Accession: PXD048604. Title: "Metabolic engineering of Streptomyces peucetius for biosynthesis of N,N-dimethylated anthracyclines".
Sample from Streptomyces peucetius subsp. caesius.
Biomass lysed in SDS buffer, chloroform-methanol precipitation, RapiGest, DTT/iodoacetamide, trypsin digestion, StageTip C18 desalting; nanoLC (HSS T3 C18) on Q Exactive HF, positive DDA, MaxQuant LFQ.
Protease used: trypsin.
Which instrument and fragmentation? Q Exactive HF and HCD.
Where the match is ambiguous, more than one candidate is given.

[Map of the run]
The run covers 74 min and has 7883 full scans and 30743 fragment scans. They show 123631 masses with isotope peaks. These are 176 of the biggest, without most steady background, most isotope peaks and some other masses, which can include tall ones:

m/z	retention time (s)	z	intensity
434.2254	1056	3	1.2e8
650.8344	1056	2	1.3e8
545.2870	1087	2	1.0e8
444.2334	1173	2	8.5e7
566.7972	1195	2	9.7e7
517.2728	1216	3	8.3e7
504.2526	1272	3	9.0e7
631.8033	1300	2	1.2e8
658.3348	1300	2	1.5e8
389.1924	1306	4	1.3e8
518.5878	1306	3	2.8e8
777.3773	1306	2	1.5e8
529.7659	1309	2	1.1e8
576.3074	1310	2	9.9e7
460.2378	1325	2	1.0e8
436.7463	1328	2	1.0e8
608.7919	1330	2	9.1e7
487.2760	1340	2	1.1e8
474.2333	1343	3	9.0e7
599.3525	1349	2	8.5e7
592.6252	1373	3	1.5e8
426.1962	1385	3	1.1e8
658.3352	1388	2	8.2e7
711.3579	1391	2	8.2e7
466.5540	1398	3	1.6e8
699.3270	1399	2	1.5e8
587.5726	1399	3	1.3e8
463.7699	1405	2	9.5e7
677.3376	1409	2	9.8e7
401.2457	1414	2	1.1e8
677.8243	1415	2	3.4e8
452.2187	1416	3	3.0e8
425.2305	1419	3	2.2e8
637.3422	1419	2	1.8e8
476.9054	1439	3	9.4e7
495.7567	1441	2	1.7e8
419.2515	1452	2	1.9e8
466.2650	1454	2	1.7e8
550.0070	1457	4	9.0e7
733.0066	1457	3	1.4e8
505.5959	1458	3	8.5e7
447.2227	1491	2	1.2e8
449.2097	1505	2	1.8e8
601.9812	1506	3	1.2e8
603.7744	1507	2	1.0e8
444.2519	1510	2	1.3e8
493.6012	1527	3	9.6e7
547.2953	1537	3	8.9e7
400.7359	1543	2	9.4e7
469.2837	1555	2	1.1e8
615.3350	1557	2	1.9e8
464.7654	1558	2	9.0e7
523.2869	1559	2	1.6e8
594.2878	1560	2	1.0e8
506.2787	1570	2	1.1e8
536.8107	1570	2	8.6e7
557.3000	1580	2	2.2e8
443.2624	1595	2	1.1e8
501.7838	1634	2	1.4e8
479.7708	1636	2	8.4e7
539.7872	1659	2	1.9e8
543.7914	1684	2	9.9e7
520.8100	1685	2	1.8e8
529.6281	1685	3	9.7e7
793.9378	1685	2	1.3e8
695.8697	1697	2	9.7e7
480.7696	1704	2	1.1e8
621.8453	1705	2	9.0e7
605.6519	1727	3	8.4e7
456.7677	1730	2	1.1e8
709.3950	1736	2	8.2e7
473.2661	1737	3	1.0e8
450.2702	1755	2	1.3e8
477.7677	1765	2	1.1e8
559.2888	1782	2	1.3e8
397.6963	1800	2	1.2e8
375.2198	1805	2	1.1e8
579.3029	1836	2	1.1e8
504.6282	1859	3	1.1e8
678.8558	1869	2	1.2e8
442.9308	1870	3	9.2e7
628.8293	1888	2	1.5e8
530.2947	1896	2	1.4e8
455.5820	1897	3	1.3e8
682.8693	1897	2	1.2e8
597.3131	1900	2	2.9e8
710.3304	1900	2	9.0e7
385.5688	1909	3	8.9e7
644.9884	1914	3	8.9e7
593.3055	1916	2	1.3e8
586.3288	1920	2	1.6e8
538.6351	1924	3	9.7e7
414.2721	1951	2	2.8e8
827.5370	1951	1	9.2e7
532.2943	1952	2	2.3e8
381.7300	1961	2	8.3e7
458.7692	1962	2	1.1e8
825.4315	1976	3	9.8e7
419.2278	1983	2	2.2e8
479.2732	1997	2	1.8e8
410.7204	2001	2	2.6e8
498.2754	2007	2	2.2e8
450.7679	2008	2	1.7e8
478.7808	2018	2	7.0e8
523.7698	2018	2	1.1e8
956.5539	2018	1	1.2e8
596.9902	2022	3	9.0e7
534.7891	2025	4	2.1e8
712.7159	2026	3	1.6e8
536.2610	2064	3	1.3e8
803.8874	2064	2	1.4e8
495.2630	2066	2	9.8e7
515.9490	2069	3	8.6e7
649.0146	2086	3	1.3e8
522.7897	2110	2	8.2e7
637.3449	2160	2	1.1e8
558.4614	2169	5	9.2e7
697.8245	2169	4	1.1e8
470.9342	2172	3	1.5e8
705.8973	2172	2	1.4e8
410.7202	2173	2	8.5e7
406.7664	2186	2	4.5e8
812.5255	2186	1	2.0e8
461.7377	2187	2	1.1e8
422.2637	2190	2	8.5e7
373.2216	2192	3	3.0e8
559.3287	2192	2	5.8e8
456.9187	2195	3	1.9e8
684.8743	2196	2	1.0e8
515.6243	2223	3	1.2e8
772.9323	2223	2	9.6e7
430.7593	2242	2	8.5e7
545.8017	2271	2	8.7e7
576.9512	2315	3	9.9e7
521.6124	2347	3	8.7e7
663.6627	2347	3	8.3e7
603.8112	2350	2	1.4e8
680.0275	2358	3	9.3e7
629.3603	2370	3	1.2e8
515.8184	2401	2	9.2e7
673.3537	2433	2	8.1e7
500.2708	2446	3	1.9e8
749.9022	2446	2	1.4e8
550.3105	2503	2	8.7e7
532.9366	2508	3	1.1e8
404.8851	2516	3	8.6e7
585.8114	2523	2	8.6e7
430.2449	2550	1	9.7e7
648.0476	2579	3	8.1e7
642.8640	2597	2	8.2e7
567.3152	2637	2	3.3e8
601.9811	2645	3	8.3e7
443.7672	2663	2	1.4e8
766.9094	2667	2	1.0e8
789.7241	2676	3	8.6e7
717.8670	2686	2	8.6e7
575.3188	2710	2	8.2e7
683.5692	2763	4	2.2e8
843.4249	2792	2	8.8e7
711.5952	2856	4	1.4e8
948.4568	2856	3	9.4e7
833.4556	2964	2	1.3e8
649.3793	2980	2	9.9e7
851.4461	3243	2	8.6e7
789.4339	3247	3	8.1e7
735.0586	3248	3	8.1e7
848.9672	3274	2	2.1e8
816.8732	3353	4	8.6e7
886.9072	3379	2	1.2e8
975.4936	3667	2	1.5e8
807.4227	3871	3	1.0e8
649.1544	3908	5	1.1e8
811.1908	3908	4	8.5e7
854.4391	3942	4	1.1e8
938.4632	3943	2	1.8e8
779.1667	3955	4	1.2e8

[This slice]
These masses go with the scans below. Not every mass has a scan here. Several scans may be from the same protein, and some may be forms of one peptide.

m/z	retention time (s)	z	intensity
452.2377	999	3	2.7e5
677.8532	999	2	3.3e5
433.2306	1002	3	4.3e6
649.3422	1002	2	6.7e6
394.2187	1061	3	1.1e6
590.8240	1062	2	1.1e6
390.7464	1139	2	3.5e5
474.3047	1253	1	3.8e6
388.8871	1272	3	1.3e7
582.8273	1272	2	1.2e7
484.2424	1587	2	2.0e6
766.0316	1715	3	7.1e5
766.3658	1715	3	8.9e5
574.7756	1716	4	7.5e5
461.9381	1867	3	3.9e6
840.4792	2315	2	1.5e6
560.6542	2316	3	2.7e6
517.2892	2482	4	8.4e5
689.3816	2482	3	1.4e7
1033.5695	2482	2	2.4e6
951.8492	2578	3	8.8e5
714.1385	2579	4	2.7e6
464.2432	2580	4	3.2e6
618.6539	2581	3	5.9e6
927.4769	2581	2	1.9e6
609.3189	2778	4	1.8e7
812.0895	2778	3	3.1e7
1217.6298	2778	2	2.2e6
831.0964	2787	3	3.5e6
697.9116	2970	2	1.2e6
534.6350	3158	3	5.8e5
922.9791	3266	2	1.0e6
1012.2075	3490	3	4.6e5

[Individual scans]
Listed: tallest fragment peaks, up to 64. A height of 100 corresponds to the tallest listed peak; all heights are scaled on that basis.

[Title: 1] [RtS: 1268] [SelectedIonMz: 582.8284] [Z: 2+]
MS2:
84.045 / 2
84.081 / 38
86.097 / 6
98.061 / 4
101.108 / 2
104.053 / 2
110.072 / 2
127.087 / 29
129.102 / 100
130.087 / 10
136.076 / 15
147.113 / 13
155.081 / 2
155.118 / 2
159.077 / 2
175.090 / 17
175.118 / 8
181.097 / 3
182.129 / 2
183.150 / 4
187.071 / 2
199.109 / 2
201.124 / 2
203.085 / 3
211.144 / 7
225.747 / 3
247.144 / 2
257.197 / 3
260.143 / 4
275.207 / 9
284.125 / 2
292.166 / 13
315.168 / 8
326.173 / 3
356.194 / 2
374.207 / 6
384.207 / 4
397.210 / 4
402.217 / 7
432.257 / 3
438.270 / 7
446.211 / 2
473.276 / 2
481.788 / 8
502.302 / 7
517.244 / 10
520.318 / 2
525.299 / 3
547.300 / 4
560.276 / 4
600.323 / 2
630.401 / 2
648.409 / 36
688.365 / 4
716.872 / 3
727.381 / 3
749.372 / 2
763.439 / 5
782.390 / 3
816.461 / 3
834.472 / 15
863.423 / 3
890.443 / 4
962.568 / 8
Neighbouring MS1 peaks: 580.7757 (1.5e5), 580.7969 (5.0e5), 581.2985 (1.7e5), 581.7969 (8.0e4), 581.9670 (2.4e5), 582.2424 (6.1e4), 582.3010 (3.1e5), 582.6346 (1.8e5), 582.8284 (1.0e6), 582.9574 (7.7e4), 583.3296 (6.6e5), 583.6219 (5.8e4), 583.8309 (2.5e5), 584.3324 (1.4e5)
Fragment annotation:
84.081  K-NH3 immonium
86.097  L/I immonium
101.108  K immonium
104.053  M immonium
129.102  y1-H2O
130.087  y1-NH3
136.076  Y immonium
147.113  y1
175.090  a2
203.085  b2
257.197  y2-H2O
275.207  y2
284.125  int ADP
315.168  int KAD
326.173  int DPL
374.207  int PLY
384.207  b4-H2O
397.210  int ADPL
402.217  b4
438.270  y3
473.276  y8-NH3 2+
481.788  y8 2+
502.302  int PLYK
517.244  b5
648.409  y5
727.381  b7
763.439  y6
816.461  y7-H2O
834.472  y7
890.443  b8
962.568  y8
Possible sequences:
1) AMKADPLYKK - 99%

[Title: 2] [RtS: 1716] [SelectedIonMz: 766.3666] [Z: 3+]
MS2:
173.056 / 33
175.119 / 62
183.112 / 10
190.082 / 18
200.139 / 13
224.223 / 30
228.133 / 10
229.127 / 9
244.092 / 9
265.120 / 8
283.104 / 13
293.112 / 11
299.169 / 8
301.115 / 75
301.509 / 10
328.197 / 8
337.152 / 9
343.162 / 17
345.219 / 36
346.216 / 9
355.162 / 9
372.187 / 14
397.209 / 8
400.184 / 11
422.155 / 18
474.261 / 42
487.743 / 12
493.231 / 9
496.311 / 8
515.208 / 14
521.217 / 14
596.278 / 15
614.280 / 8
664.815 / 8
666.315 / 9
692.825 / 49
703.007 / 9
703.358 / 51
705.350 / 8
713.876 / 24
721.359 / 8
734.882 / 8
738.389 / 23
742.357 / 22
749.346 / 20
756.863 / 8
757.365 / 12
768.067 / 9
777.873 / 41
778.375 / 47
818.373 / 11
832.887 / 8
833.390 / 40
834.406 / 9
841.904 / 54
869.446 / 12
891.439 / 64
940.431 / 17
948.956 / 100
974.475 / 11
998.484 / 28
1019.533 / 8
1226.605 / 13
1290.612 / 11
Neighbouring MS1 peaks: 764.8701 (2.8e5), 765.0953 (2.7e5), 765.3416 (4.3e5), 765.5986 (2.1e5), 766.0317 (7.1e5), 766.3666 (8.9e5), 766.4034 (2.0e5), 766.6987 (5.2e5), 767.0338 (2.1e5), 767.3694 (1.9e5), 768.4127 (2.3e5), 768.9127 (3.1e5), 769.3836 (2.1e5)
Fragment annotation:
173.056  b2
175.119  y1
200.139  int QV-CO
228.133  int QV
229.127  y2-NH3
244.092  int DQ
283.104  b3-H2O
299.169  int VQA
301.115  b3
343.162  int DQV
372.187  a4
400.184  b4
487.743  y9 2+
515.208  b5
596.278  b6-H2O
614.280  b6
692.825  y13 2+
703.358  y7
742.357  y14 2+
777.873  y15 2+
778.375  y15 2+ isotope
818.373  y8
832.887  y16-H2O 2+
833.390  y16-NH3 2+
841.904  y16 2+
891.439  y17 2+
940.431  y18-NH3 2+
948.956  y18 2+
974.475  y9
998.484  y19 2+
Possible sequences:
1) GDQVDVQAVGHTDRDGTAPMAR via the M+1 peak - 99%

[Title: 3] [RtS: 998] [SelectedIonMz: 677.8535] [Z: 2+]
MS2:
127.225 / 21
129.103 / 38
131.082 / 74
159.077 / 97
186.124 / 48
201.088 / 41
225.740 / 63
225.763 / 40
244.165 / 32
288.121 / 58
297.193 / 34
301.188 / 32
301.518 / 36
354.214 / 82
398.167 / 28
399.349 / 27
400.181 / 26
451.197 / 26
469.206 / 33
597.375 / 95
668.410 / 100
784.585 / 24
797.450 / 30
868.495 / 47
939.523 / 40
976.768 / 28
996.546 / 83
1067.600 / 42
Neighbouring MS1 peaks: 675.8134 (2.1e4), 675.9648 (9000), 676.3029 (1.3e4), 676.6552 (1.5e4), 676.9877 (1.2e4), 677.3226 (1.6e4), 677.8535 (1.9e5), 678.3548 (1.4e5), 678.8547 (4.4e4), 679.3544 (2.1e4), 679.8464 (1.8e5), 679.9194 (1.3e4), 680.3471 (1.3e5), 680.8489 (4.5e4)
Fragment annotation:
129.103  y1-H2O
131.082  a2
159.077  b2
201.088  int AE
244.165  y2
288.121  b3
354.214  int PAK[+57.0215]
398.167  b5-H2O
469.206  b6-H2O
597.375  y5
668.410  y6
797.450  y7
868.495  y8
939.523  y9
996.546  y10
1067.600  y11
Possible sequences:
1) SAEAGAAEAPAK[+57.0215]PK - 65%

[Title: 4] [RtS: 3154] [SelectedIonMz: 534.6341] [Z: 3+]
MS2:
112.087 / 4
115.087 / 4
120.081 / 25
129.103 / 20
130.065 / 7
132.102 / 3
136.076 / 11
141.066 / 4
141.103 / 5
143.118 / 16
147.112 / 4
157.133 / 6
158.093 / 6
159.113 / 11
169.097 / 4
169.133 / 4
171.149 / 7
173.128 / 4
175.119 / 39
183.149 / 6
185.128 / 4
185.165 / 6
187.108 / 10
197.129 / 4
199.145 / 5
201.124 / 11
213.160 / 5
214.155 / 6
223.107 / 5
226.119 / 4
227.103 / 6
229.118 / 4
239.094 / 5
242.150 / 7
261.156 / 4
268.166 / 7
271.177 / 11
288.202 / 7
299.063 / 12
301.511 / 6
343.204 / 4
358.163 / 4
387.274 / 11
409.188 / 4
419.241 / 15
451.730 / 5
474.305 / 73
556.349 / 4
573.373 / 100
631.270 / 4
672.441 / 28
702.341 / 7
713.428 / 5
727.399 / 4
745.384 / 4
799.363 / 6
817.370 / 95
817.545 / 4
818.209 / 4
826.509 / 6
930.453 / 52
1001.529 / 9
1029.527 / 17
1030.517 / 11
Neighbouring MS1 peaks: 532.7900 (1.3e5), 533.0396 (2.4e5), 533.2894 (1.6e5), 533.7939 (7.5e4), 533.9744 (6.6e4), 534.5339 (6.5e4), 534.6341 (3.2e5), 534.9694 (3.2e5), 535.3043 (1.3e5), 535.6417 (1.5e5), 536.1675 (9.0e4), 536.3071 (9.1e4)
Fragment annotation:
112.087  R-NH3 immonium
158.093  y1-NH3
159.113  a2
169.097  b2-H2O
171.149  int VV-CO
175.119  y1
185.165  int LV-CO
187.108  b2
199.145  int VV
201.124  int DL-CO
213.160  int LV
229.118  int DL
271.177  y2-NH3
288.202  y2
358.163  int EDL
387.274  y3
409.188  b7 2+
474.305  y4
556.349  y5-NH3
573.373  y5
672.441  y6
702.341  b6
799.363  b7-H2O
817.370  b7
930.453  b8
1001.529  a9
1029.527  b9
Possible sequences:
1) SVRETEDLVVSVLR - 99%
Source protein: Potassium channel family protein (OGH68_18905, A0ABY6IAU8)

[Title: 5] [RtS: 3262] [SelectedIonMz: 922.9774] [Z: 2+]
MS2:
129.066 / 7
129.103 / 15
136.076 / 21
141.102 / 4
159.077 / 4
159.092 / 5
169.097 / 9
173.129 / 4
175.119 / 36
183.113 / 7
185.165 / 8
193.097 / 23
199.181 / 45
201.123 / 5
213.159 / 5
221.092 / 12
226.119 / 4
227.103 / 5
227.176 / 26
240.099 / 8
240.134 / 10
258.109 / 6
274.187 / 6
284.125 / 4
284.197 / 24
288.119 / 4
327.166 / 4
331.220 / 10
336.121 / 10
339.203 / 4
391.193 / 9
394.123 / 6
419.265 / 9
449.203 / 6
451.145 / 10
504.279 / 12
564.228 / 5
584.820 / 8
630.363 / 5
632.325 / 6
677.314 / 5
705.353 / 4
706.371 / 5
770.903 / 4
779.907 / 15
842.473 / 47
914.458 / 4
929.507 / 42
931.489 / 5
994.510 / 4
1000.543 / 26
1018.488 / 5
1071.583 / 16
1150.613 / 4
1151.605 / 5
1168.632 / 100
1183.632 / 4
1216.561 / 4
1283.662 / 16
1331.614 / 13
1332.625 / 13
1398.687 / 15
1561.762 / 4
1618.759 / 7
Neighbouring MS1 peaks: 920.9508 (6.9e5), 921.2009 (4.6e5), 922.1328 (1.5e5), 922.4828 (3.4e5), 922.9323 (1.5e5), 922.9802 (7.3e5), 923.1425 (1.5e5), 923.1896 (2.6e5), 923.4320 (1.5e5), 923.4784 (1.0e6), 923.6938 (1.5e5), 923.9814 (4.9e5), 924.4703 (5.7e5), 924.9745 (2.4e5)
Fragment annotation:
136.076  Y immonium
141.102  int PA-CO
159.077  int AS
169.097  int PA
175.119  y1
193.097  int GY-CO
199.181  a2
221.092  int GY
227.176  b2
240.134  int PAA
284.125  int DPA
284.197  b3
327.166  int PAAS
336.121  int GYD
339.203  int PLQ
391.193  y3
394.123  int YDD
449.203  int LGYD
451.145  int GYDD
504.279  y4
584.820  y11 2+
677.314  b6
842.473  y7
914.458  prec-NH3 2+
929.507  y8
1000.543  y9
1071.583  y10
1150.613  y11-H2O
1151.605  y11-NH3
1168.632  y11
1283.662  y12
1398.687  y13
1561.762  y14
1618.759  y15
Possible sequences:
1) LLGYDDPAASPLQLTDR - 99%
Source protein: Potassium channel family protein (OGH68_18905, A0ABY6IAU8)

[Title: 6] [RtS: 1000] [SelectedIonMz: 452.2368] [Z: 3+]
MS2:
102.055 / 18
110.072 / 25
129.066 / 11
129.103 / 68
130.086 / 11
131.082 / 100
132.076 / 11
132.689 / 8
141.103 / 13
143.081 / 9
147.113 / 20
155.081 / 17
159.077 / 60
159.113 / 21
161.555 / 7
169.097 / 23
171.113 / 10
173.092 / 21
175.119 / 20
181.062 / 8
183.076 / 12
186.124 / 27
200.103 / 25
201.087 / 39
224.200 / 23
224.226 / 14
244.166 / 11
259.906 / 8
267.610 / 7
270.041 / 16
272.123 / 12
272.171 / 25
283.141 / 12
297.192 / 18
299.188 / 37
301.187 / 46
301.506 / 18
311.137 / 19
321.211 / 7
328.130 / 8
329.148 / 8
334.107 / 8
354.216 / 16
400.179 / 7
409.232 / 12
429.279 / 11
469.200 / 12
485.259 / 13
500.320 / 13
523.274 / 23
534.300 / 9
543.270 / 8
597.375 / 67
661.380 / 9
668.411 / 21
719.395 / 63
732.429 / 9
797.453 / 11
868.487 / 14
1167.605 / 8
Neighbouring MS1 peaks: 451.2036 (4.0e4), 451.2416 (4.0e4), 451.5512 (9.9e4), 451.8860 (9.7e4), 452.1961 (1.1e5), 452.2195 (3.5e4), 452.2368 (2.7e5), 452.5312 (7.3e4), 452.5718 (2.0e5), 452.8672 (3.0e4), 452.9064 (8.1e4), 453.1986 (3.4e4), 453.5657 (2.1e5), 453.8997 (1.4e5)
Fragment annotation:
102.055  E immonium
129.103  y1-H2O
130.086  y1-NH3
131.082  a2
147.113  y1
159.077  b2
200.103  int AGA
244.166  y2
272.123  int AEA
299.188  y5 2+
329.148  int AEAG
354.216  int PAK[+57.0215]
429.279  y3
469.200  b6-H2O
500.320  y4
534.300  y11 2+
597.375  y5
668.411  y6
797.453  y7
868.487  y8
Possible sequences:
1) SAEAGAAEAPAK[+57.0215]PK - 65%

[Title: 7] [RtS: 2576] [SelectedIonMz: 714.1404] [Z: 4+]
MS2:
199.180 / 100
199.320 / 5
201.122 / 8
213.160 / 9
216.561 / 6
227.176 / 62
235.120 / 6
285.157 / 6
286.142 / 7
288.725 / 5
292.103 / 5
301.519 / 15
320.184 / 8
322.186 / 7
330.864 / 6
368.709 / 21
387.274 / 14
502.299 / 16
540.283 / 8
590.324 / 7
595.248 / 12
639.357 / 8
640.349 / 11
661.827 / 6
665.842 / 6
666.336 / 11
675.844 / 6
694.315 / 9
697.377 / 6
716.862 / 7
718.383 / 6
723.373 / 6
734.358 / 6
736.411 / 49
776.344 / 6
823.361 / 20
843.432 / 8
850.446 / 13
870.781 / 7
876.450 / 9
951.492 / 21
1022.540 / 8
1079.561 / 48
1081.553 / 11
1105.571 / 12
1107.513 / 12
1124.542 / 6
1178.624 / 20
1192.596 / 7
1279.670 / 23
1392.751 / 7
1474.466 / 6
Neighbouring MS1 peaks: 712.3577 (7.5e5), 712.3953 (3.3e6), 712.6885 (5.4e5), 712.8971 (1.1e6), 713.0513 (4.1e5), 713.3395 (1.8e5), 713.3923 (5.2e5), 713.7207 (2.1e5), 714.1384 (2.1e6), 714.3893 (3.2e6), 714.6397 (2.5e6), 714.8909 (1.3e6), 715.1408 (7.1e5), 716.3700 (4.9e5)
Fragment annotation:
199.180  a2
201.122  int TV
213.160  int LV
227.176  b2
235.120  int PH
285.157  int VGQ
286.142  int VGE
320.184  y5 2+
368.709  y6 2+
387.274  y3
502.299  y4
540.283  y10 2+
639.357  y5
640.349  y12 2+
666.336  b7-H2O
736.411  y6
843.432  y24 3+
850.446  y7
876.450  y25 3+
951.492  y8
1022.540  y9
1079.561  y10
1178.624  y11
1279.670  y12
1392.751  y13
Possible sequences:
1) LLVGEGDHVEVGQKLTVGATNPHDVLR - 95%

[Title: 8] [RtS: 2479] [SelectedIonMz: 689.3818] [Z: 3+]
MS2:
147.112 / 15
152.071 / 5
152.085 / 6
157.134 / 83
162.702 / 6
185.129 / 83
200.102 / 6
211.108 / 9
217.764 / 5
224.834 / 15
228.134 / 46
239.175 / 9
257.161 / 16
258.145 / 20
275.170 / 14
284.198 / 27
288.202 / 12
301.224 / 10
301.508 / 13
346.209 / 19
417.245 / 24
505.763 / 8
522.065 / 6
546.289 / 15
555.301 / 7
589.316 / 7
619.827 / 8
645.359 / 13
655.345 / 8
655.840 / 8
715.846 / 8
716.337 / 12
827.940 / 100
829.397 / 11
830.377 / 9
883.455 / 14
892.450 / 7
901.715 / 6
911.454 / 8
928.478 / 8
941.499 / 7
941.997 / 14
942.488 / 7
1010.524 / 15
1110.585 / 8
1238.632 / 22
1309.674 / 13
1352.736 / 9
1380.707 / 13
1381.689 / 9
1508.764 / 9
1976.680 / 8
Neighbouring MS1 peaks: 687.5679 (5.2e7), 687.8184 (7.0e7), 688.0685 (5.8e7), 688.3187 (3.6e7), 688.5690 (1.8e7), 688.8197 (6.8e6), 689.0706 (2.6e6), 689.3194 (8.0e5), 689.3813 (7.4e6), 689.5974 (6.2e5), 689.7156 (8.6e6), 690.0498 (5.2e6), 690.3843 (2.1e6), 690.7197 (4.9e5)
Fragment annotation:
147.112  y1
157.134  a2
185.129  b2
200.102  int AQ
228.134  int VQ
257.161  y2-H2O
258.145  y2-NH3
275.170  y2
284.198  b3
346.209  y3
417.245  y4
546.289  y5
645.359  y6
827.940  y16 2+
883.455  y17-NH3 2+
941.499  y18 2+
941.997  y18 2+ isotope
Possible sequences:
1) AIVQPGGSVRDELVVEAAQK - 90%

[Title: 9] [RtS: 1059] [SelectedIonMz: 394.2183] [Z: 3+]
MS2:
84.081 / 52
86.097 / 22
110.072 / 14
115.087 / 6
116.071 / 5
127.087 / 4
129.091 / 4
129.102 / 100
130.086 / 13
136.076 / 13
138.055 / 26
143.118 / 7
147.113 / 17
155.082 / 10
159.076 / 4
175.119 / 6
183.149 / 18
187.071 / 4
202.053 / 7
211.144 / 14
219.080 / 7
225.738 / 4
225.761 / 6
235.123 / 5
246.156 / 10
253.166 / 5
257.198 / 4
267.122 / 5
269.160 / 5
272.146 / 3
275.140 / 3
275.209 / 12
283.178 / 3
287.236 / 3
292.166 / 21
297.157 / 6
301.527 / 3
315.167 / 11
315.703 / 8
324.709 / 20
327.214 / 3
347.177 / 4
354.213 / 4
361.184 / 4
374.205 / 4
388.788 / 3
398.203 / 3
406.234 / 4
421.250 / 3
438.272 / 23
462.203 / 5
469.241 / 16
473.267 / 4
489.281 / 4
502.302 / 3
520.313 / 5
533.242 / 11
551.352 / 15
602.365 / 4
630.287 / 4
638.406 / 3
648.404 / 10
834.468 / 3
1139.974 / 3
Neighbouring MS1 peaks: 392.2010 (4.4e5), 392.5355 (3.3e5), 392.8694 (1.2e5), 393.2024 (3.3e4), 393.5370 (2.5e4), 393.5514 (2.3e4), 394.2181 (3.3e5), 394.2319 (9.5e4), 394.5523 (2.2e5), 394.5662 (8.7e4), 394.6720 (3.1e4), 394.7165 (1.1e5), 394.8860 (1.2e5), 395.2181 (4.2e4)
Relative to scan 1, the neutral mass is about 15.99 Da heavier. Recurring here: scan 1's y1, y2, y3, y5 and y7. Shifted by that mass: that scan's b2 to 219.080, b5 to 533.242.
Fragment annotation:
84.081  K-NH3 immonium
86.097  L/I immonium
129.102  y1-H2O
130.086  y1-NH3
136.076  Y immonium
147.113  y1
155.082  b2-CH4SO
219.080  b2
257.198  y2-H2O
267.122  b5 2+
275.209  y2
283.178  b3-CH4SO
315.167  int KAD
324.709  y5 2+
347.177  b3
354.213  b4-CH4SO
374.205  int PLY
421.250  y3-NH3
438.272  y3
462.203  int M[+15.9949]KAD
469.241  b5-CH4SO
473.267  y8-NH3 2+
502.302  int PLYK
533.242  b5
551.352  y4
630.287  b6
648.404  y5
834.468  y7
Possible sequences:
1) AM[+15.9949]KADPLYKK - 99%

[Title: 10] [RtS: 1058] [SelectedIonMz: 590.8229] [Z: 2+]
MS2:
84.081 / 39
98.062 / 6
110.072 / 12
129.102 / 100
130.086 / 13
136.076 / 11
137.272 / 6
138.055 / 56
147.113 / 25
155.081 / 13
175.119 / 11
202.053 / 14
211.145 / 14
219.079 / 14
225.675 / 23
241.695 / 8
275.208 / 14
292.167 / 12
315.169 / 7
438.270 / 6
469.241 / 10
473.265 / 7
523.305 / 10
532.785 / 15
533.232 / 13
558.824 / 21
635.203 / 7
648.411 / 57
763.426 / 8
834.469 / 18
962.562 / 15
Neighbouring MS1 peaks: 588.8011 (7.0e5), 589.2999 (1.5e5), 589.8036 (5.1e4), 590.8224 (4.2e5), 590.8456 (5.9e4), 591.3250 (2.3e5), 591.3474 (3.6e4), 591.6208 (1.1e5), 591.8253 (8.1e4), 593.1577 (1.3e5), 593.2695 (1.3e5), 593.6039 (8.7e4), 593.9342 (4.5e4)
The same neutral mass as scan 9, at another charge and at about the same time. Recurring here: that scan's b2, b5, y1, y2, y3, y5 and y7.
Fragment annotation:
84.081  K-NH3 immonium
129.102  y1-H2O
130.086  y1-NH3
136.076  Y immonium
147.113  y1
155.081  b2-CH4SO
219.079  b2
275.208  y2
438.270  y3
469.241  b5-CH4SO
473.265  y8-NH3 2+
533.232  b5
558.824  prec-CH4SO 2+
648.411  y5
763.426  y6
834.469  y7
962.562  y8
Possible sequences:
1) AM[+15.9949]KADPLYKK - 99%

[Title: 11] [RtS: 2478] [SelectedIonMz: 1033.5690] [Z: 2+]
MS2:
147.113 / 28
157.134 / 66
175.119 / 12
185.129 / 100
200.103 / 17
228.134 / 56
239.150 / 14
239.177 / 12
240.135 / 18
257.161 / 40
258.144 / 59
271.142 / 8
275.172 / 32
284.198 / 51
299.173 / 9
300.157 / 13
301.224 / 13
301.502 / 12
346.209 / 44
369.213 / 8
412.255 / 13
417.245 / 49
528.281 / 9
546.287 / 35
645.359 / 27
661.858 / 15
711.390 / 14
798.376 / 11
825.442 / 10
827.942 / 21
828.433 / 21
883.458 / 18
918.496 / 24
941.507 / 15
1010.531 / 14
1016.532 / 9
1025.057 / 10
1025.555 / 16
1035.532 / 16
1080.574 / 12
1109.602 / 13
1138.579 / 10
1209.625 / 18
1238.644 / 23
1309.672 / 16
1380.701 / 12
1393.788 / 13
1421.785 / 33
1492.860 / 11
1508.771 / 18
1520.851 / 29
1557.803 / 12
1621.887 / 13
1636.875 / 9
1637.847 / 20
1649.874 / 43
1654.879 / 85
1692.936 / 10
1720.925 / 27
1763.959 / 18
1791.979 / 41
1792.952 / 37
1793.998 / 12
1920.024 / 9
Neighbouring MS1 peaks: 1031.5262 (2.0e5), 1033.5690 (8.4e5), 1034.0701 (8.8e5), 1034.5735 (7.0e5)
Same neutral mass as scan 8, at another charge and at about the same time. Shared peaks include that scan's y1, y2, y3, y4, y5, y6, y16 2+ and y18 2+.
Fragment annotation:
147.113  y1
157.134  a2
185.129  b2
200.103  int AQ
228.134  int VQ
257.161  y2-H2O
258.144  y2-NH3
271.142  int AAQ
275.172  y2
284.198  b3
300.157  int VEA
346.209  y3
412.255  b4
417.245  y4
528.281  y5-H2O
546.287  y5
645.359  y6
661.858  b13 2+
711.390  b14 2+
825.442  b16 2+
827.942  y16 2+
883.458  y17-NH3 2+
941.507  y18 2+
1025.057  prec-NH3 2+
1025.555  prec-NH3 2+ isotope
1080.574  b11
1209.625  b12
1393.788  a14
1421.785  b14
1520.851  b15
1621.887  a16
1636.875  y16-H2O
1637.847  y16-NH3
1649.874  b16
1654.879  y16
1692.936  a17
1720.925  b17
1763.959  a18
1791.979  b18
1920.024  b19
Possible sequences:
1) AIVQPGGSVRDELVVEAAQK - 99%

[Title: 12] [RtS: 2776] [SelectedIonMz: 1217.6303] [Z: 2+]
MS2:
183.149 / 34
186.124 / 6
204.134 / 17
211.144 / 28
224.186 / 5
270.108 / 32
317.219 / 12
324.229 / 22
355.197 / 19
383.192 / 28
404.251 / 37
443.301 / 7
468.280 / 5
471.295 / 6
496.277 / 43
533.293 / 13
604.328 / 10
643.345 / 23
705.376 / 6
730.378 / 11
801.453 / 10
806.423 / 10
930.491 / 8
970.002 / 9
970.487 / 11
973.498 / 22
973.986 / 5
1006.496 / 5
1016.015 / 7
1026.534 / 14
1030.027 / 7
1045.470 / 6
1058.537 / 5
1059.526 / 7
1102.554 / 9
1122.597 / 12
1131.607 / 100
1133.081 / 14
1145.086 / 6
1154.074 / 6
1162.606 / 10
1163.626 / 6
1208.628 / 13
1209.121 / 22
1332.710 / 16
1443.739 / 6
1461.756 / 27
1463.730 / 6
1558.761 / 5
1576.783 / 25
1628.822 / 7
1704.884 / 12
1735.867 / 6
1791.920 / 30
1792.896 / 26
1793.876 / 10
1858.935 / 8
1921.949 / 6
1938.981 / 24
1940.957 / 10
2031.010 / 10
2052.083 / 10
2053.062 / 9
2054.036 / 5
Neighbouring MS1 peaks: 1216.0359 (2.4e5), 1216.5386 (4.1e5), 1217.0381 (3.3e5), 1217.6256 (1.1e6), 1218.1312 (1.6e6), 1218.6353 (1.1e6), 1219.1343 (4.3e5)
Fragment annotation:
183.149  int PI-CO
186.124  y2-H2O
204.134  y2
211.144  int PI
270.108  b3
317.219  y3
324.229  int PIL
355.197  a4
383.192  b4
404.251  y4
468.280  a5
471.295  int PILF
496.277  b5
533.293  y5
604.328  y6
643.345  b6
705.376  y7
730.378  b7
806.423  y8
970.002  y18 2+
973.498  b9
1006.496  y10
1016.015  b19 2+
1026.534  y19 2+
1059.526  b20 2+
1102.554  b10
1122.597  y21-H2O 2+
1131.607  y21 2+
1162.606  y11
1208.628  prec-H2O 2+
1209.121  prec-NH3 2+
1332.710  y13
1443.739  y14-H2O
1461.756  y14
1558.761  y15-H2O
1576.783  y15
1628.822  b15
1704.884  y16
1791.920  y17
1921.949  y18-NH3
1938.981  y18
2031.010  b19
2052.083  y19
Possible sequences:
1) GDPILFSKDEGIRAETTAESLGK - 99%

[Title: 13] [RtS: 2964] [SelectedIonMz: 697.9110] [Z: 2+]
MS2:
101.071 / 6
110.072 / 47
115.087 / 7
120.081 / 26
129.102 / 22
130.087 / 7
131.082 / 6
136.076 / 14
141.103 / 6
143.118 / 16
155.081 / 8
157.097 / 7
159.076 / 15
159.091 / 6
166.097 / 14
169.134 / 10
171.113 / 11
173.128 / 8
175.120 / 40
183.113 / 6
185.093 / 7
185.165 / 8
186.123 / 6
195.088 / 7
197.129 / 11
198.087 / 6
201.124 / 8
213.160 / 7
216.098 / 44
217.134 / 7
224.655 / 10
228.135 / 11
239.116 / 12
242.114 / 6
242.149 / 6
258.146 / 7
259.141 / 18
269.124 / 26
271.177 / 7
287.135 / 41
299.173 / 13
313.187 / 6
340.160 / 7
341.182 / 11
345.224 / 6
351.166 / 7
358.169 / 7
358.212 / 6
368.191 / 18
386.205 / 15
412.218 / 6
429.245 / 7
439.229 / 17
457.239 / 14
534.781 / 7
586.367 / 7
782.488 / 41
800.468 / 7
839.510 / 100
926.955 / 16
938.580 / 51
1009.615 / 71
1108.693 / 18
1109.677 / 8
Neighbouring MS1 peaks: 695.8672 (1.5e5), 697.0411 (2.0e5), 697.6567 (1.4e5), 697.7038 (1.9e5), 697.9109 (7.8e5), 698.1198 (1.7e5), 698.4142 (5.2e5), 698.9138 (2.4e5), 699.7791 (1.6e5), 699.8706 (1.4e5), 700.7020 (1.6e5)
Fragment annotation:
101.071  Q immonium
129.102  int VG-CO
131.082  a2
143.118  int AV-CO
155.081  int GP
157.097  int VG
159.076  b2
169.134  int PV-CO
171.113  int AV
175.120  y1
185.165  int VL-CO
197.129  int PV
198.087  b3-H2O
213.160  int VL
216.098  b3
228.135  int GAV
242.149  int LQ
259.141  a4
269.124  b4-H2O
271.177  y2-NH3
287.135  b4
299.173  int LQG
345.224  y3
368.191  b5-H2O
386.205  b5
429.245  a6
439.229  b6-H2O
457.239  b6
586.367  y5
782.488  y7
839.510  y8
938.580  y9
1009.615  y10
1108.693  y11
Possible sequences:
1) SAGAVAVGPVLQGLR - 99%
Source protein: Phosphate acetyltransferase (pta, A0ABY6IEV0)

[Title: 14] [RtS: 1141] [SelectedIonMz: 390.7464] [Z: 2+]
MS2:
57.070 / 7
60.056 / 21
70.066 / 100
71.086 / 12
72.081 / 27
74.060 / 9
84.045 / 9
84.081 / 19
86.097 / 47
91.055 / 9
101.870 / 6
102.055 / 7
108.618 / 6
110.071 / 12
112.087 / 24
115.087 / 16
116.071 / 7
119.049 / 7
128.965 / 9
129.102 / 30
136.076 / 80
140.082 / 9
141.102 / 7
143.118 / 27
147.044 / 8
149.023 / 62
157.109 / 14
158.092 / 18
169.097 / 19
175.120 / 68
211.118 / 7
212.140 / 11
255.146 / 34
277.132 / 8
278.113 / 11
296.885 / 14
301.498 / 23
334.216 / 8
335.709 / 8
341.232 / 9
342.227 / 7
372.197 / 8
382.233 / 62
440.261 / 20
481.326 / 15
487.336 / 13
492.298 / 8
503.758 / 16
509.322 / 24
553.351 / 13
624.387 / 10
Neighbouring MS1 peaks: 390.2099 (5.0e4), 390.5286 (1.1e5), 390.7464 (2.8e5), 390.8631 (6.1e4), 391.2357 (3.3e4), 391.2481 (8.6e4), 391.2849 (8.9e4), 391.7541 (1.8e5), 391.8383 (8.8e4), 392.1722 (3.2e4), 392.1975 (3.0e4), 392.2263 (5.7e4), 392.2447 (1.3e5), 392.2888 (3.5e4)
Fragment annotation:
70.066  P immonium
86.097  L/I immonium
112.087  R-NH3 immonium
141.102  int PA-CO
157.109  y1-H2O
158.092  y1-NH3
169.097  int PA
175.120  y1
211.118  b2-NH3
255.146  y2-NH3
341.232  b3
382.233  prec-NH3 2+
440.261  y4
481.326  a5
492.298  b5-NH3
509.322  b5
553.351  y5
624.387  y6
Possible sequences:
1) RALPAPR - 99%

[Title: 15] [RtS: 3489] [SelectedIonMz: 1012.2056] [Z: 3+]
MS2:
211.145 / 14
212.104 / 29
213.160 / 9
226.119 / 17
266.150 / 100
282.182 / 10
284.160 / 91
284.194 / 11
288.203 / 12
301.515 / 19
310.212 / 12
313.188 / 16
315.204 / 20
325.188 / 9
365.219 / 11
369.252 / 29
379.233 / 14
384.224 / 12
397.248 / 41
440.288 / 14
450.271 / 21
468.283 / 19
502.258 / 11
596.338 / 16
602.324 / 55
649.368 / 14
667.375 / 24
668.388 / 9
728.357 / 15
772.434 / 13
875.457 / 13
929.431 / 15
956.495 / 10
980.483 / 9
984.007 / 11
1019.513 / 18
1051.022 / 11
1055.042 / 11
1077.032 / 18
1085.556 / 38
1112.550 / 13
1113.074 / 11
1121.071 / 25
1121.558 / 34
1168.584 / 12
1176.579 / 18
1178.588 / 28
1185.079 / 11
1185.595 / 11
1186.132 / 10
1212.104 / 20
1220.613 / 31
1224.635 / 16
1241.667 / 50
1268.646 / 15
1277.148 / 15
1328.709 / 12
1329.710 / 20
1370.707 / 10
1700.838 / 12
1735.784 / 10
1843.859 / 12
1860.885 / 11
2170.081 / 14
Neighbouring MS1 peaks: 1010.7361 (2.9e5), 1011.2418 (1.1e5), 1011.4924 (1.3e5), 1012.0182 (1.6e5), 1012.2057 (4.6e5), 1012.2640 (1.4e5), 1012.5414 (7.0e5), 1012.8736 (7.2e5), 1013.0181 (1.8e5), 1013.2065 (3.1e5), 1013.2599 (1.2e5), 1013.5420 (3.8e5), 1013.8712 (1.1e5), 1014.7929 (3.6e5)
Fragment annotation:
266.150  int VPS-H2O
282.182  int API
284.160  int VPS
284.194  int VLA
310.212  int PIV
313.188  int LAQ
365.219  b4-H2O
384.224  int LAQA
468.283  int PSVLA
502.258  y6
596.338  int PSVLAQ
728.357  y8
980.483  y19 2+
1077.032  y21-NH3 2+
1085.556  y21 2+
1112.550  y22-NH3 2+
1121.071  y22 2+
1176.579  y23-NH3 2+
1185.079  y23 2+
1212.104  y24-NH3 2+
1220.613  y24 2+
1224.635  y12-NH3
1241.667  y12
1268.646  y25-NH3 2+
1277.148  y25 2+
1700.838  y17
1843.859  y18-NH3
1860.885  y18
2170.081  y21
Possible sequences:
1) VVPSVLAQAPIVC[+57.0215]GGC[+57.0215]GKPFRIPEAVGAAN - 90%

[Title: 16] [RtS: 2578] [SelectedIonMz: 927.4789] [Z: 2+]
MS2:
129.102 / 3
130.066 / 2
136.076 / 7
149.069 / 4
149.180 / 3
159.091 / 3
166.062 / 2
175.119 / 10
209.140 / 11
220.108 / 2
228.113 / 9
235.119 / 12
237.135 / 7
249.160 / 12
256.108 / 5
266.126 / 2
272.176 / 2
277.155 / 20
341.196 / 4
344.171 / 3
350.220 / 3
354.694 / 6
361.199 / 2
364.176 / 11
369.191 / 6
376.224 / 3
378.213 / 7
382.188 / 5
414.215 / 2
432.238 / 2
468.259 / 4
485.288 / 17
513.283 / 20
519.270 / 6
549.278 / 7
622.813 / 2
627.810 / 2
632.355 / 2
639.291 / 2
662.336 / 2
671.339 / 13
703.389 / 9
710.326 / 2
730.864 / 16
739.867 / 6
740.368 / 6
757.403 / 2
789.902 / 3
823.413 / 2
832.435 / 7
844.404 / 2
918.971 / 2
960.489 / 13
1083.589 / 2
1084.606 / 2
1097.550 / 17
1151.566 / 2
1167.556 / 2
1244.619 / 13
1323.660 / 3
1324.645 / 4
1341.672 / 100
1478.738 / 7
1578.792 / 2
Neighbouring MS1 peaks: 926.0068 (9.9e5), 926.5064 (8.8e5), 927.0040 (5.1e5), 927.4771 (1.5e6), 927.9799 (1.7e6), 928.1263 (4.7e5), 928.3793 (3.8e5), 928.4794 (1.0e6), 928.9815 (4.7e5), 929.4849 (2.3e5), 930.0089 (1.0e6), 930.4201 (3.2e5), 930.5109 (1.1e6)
Fragment annotation:
136.076  Y immonium
159.091  W immonium
175.119  y1
209.140  int VH-CO
235.119  int HP
237.135  int VH
249.160  a2
266.126  int HQ
277.155  b2
344.171  y2-NH3
350.220  int LVH
361.199  y2
376.224  b3
382.188  int HPF
432.238  y3
485.288  a4
513.283  b4
519.270  y4
549.278  y9 2+
622.813  y10 2+
632.355  y5
639.291  int PFHQE
662.336  y11-H2O 2+
671.339  y11 2+
703.389  y6
710.326  int PFHQEA
730.864  y12-H2O 2+
739.867  y12 2+
740.368  y12 2+ isotope
757.403  b6
832.435  y7
918.971  prec-NH3 2+
960.489  y8
1097.550  y9
1151.566  b9
1244.619  y10
1323.660  y11-H2O
1324.645  y11-NH3
1341.672  y11
1478.738  y12
Possible sequences:
1) YLVHPFHQEAISAWR - 99%

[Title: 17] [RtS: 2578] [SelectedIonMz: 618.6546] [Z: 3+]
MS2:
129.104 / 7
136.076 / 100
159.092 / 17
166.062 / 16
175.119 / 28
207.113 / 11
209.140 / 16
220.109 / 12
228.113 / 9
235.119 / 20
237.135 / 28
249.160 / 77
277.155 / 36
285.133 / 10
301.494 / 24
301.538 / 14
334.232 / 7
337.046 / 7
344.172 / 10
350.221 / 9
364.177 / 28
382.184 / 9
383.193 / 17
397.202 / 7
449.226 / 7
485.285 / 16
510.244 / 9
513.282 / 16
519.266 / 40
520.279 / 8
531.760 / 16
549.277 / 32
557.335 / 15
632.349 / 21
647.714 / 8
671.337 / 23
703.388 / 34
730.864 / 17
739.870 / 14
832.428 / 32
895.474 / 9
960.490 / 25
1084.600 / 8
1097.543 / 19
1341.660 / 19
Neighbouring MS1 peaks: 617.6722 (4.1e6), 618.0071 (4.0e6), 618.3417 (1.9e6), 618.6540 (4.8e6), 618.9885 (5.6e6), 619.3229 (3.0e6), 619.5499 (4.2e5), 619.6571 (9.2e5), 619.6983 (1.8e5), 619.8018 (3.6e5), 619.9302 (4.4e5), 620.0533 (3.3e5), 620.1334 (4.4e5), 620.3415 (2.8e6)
Same neutral mass as scan 16, in a different charge state and at about the same time. Recurring here: scan 16's y6, y7, y8, y9, y9 2+, y11, y11 2+ and y12 2+.
Fragment annotation:
136.076  Y immonium
159.092  W immonium
175.119  y1
209.140  int VH-CO
235.119  int HP
237.135  int VH
249.160  a2
277.155  b2
285.133  int FH
344.172  y2-NH3
350.221  int LVH
382.184  int HPF
485.285  a4
510.244  int PFHQ
513.282  b4
519.266  y4
549.277  y9 2+
632.349  y5
671.337  y11 2+
703.388  y6
730.864  y12-H2O 2+
739.870  y12 2+
832.428  y7
960.490  y8
1097.543  y9
1341.660  y11
Possible sequences:
1) YLVHPFHQEAISAWR - 99%

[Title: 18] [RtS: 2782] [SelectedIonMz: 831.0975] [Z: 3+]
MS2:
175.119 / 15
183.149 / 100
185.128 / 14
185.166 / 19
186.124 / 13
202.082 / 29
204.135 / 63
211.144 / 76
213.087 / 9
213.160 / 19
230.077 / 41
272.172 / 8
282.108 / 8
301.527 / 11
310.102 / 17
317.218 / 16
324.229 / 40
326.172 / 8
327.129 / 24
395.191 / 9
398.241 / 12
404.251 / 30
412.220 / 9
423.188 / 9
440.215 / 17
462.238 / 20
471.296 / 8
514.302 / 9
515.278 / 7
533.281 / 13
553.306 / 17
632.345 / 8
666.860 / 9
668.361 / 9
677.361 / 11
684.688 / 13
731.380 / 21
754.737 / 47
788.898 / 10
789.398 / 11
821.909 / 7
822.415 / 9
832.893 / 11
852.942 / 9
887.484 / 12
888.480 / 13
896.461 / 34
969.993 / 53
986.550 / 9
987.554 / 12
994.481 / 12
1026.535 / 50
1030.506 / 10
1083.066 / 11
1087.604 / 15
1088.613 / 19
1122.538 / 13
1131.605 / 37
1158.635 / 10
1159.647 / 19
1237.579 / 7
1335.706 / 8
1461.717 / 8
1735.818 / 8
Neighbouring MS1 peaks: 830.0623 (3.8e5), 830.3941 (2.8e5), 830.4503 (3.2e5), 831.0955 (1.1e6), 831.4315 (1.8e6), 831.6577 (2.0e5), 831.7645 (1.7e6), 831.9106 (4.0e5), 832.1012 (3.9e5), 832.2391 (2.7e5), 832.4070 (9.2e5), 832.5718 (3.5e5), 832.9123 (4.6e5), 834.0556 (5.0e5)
Compared with scan 12, the neutral mass is about 57.02 Da heavier. Recurring here: scan 12's y2, y3, y4, y18 2+, y19 2+ and y21 2+. Moved by the same mass: that scan's b3 to 327.129, b4 to 440.215.
Fragment annotation:
183.149  int PI-CO
186.124  y2-H2O
202.082  a2
204.135  y2
211.144  int PI
213.087  int DP
230.077  b2
317.218  y3
324.229  int PIL
326.172  int DPI
327.129  b3
404.251  y4
412.220  a4
440.215  b4
471.296  int PILF
515.278  y5-H2O
666.860  y13 2+
731.380  y14 2+
754.737  y21 3+
788.898  y15 2+
789.398  y8-NH3
852.942  y16 2+
896.461  y17 2+
969.993  y18 2+
1026.535  y19 2+
1131.605  y21 2+
Possible sequences:
1) [+57.0215]-GDPILFSKDEGIRAETTAESLGK - 65%
2) GD[+57.0215]PILFSKDEGIRAETTAESLGK - 5%
Localization is not certain.

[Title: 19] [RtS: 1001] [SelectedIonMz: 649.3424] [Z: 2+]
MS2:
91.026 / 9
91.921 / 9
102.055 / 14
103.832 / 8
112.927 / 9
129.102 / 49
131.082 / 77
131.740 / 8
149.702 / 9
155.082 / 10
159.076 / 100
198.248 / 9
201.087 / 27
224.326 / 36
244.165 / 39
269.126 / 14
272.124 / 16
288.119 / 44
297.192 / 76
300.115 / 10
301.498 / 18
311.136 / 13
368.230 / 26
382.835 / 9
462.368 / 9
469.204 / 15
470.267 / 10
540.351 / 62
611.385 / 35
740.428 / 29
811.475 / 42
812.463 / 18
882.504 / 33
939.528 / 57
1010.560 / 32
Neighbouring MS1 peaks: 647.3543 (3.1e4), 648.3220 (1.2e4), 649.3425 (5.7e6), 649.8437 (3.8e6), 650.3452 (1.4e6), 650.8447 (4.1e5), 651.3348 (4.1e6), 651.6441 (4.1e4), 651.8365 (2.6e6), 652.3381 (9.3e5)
Fragment annotation:
102.055  E immonium
129.102  y1-H2O
131.082  a2
159.076  b2
201.087  int AE
244.165  y2
272.124  int AEA
288.119  b3
297.192  int PAK
368.230  int APAK
469.204  b6-H2O
470.267  y10 2+
540.351  y5
611.385  y6
740.428  y7
811.475  y8
882.504  y9
939.528  y10
1010.560  y11
Possible sequences:
1) SAEAGAAEAPAKPK - 99%

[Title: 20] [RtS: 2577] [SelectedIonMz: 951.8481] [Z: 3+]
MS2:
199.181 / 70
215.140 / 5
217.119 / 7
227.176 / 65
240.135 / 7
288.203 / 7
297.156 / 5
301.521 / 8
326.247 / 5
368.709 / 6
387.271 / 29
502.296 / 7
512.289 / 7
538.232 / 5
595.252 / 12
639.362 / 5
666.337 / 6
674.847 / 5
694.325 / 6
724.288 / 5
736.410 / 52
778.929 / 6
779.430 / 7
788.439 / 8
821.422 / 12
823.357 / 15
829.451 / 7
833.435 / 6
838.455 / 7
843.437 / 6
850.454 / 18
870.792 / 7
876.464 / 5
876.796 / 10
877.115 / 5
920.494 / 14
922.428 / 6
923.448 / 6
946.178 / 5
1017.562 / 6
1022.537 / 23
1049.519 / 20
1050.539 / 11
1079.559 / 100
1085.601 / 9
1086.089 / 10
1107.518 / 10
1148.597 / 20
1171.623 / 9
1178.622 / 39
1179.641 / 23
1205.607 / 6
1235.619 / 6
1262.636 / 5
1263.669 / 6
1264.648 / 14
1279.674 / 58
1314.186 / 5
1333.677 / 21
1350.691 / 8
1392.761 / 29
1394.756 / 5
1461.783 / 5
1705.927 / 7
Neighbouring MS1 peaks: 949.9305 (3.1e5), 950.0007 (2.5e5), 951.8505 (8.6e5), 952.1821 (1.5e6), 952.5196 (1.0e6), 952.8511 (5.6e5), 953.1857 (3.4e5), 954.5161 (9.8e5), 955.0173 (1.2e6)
The same neutral mass as scan 7, in a different charge state and at about the same time. Recurring here: scan 7's y6 2+, y7, y9, y10, y11, y12, y13 and y24 3+.
Fragment annotation:
199.181  a2
215.140  int LT
227.176  b2
288.203  y2
326.247  b3
368.709  y6 2+
387.271  y3
502.296  y4
639.362  y5
666.337  b7-H2O
736.410  y6
778.929  b15-H2O 2+
779.430  b15-NH3 2+
821.422  b8
829.451  b16-H2O 2+
833.435  y7-NH3
838.455  b16 2+
843.437  y24 3+
850.454  y7
920.494  b9
946.178  prec-NH3 3+
1022.537  y9
1049.519  b10
1079.559  y10
1085.601  y20 2+
1148.597  b11
1171.623  y22 2+
1178.622  y11
1205.607  b12
1262.636  y12-NH3
1264.648  y24 2+
1279.674  y12
1314.186  y25 2+
1333.677  b13
1392.761  y13
1461.783  b14
1705.927  y16
Possible sequences:
1) LLVGEGDHVEVGQKLTVGATNPHDVLR - 99%

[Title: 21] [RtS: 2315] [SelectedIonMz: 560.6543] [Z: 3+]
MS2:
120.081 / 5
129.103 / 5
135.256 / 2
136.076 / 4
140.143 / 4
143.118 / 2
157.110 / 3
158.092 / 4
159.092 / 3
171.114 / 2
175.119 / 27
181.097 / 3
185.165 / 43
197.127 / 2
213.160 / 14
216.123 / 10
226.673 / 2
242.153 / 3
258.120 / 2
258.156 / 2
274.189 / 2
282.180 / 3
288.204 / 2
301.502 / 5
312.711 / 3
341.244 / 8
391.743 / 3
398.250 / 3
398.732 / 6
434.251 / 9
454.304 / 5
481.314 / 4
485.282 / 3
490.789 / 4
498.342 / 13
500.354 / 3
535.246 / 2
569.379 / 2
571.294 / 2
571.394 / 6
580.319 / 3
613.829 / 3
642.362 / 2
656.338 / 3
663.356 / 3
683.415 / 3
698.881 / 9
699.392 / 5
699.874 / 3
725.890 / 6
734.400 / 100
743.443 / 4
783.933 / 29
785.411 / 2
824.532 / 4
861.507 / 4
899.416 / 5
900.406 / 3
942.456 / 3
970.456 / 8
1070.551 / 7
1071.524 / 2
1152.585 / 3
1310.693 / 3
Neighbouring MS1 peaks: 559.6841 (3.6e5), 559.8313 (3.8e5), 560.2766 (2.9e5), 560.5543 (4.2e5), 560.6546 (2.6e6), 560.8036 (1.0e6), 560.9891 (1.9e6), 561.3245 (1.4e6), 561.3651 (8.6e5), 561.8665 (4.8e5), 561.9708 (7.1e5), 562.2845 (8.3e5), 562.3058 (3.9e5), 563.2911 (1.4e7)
Fragment annotation:
143.118  int VA-CO
157.110  y1-H2O
158.092  y1-NH3
171.114  int VA
175.119  y1
185.165  a2
213.160  b2
282.180  int APL
288.204  y2
398.250  int AAVR
454.304  b5
481.314  y4-NH3
498.342  y4
569.379  y5
613.829  y10 2+
683.415  y6
698.881  y12 2+
725.890  y13-NH3 2+
734.400  y13 2+
783.933  y14 2+
1070.551  y9
Possible sequences:
1) IVAAVREEENAPLLR - 99%
Source protein: Potassium channel family protein (OGH68_18905, A0ABY6IAU8)

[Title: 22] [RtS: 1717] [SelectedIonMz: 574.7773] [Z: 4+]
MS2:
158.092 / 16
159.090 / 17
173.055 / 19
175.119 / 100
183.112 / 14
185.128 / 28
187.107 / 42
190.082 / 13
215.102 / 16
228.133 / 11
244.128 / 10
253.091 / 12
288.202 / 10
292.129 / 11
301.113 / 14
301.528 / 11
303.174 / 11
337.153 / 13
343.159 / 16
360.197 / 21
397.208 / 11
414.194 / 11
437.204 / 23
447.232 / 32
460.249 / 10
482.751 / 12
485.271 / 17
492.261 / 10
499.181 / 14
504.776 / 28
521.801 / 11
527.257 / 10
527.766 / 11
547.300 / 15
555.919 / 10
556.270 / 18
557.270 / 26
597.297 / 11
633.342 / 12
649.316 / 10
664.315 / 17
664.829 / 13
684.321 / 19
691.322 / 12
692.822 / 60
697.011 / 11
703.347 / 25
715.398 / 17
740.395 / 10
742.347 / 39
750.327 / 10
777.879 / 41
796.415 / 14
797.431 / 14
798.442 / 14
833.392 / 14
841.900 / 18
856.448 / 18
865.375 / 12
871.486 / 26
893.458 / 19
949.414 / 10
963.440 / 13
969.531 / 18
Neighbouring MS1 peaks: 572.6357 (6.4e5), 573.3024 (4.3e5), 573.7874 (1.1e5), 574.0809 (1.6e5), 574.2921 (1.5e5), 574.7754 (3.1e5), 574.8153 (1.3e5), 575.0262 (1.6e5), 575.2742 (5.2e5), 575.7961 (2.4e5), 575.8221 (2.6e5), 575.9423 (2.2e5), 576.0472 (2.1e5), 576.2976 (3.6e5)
Fragment annotation:
158.092  y1-NH3
173.055  b2
175.119  y1
228.133  int AVG
301.113  b3
343.159  int DQV
664.315  y12 2+
684.321  b20 3+
692.822  y13 2+
703.347  y7
742.347  b7
777.879  y15 2+
833.392  y16-NH3 2+
841.900  y16 2+
Possible sequences:
1) GDQVDVQAVGHTDRDGTAPMAR - 90%

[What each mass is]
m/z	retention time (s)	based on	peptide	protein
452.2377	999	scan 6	SAEAGAAEAPAK[+57.0215]PK (uncertain)	-
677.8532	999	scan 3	SAEAGAAEAPAK[+57.0215]PK (uncertain)	-
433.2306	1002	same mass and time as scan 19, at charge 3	SAEAGAAEAPAKPK	-
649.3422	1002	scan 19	SAEAGAAEAPAKPK	-
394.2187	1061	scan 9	AM[+15.9949]KADPLYKK	-
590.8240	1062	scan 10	AM[+15.9949]KADPLYKK	-
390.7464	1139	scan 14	RALPAPR	-
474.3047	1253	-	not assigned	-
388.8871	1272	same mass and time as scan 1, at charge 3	AMKADPLYKK	-
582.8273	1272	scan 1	AMKADPLYKK	-
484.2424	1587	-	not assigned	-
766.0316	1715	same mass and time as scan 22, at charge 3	GDQVDVQAVGHTDRDGTAPMAR	-
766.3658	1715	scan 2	GDQVDVQAVGHTDRDGTAPMAR via the M+1 peak	-
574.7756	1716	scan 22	GDQVDVQAVGHTDRDGTAPMAR	-
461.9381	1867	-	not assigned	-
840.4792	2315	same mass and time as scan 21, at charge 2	IVAAVREEENAPLLR	Potassium channel family protein (A0ABY6IAU8)
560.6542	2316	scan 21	IVAAVREEENAPLLR	Potassium channel family protein (A0ABY6IAU8)
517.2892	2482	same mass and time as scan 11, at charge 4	AIVQPGGSVRDELVVEAAQK	-
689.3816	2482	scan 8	AIVQPGGSVRDELVVEAAQK	-
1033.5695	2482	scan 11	AIVQPGGSVRDELVVEAAQK	-
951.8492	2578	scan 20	LLVGEGDHVEVGQKLTVGATNPHDVLR	-
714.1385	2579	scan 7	LLVGEGDHVEVGQKLTVGATNPHDVLR	-
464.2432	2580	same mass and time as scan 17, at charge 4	YLVHPFHQEAISAWR	-
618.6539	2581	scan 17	YLVHPFHQEAISAWR	-
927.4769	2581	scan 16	YLVHPFHQEAISAWR	-
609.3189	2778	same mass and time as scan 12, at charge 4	GDPILFSKDEGIRAETTAESLGK	-
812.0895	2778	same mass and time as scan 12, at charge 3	GDPILFSKDEGIRAETTAESLGK	-
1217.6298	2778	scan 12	GDPILFSKDEGIRAETTAESLGK	-
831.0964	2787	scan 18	[+57.0215]-GDPILFSKDEGIRAETTAESLGK (uncertain)	-
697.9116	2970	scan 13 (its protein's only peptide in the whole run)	SAGAVAVGPVLQGLR	pta (rests on one peptide)
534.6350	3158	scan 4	SVRETEDLVVSVLR	Potassium channel family protein (A0ABY6IAU8)
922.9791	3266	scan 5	LLGYDDPAASPLQLTDR	Potassium channel family protein (A0ABY6IAU8)
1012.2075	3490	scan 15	VVPSVLAQAPIVC[+57.0215]GGC[+57.0215]GKPFRIPEAVGAAN	-

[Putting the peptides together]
- Scans 4, 5 and 21: 3 peptides of Potassium channel family protein (OGH68_18905, A0ABY6IAU8). These scans cover residues 239-253, 309-322 and 326-342 of its 359 residues.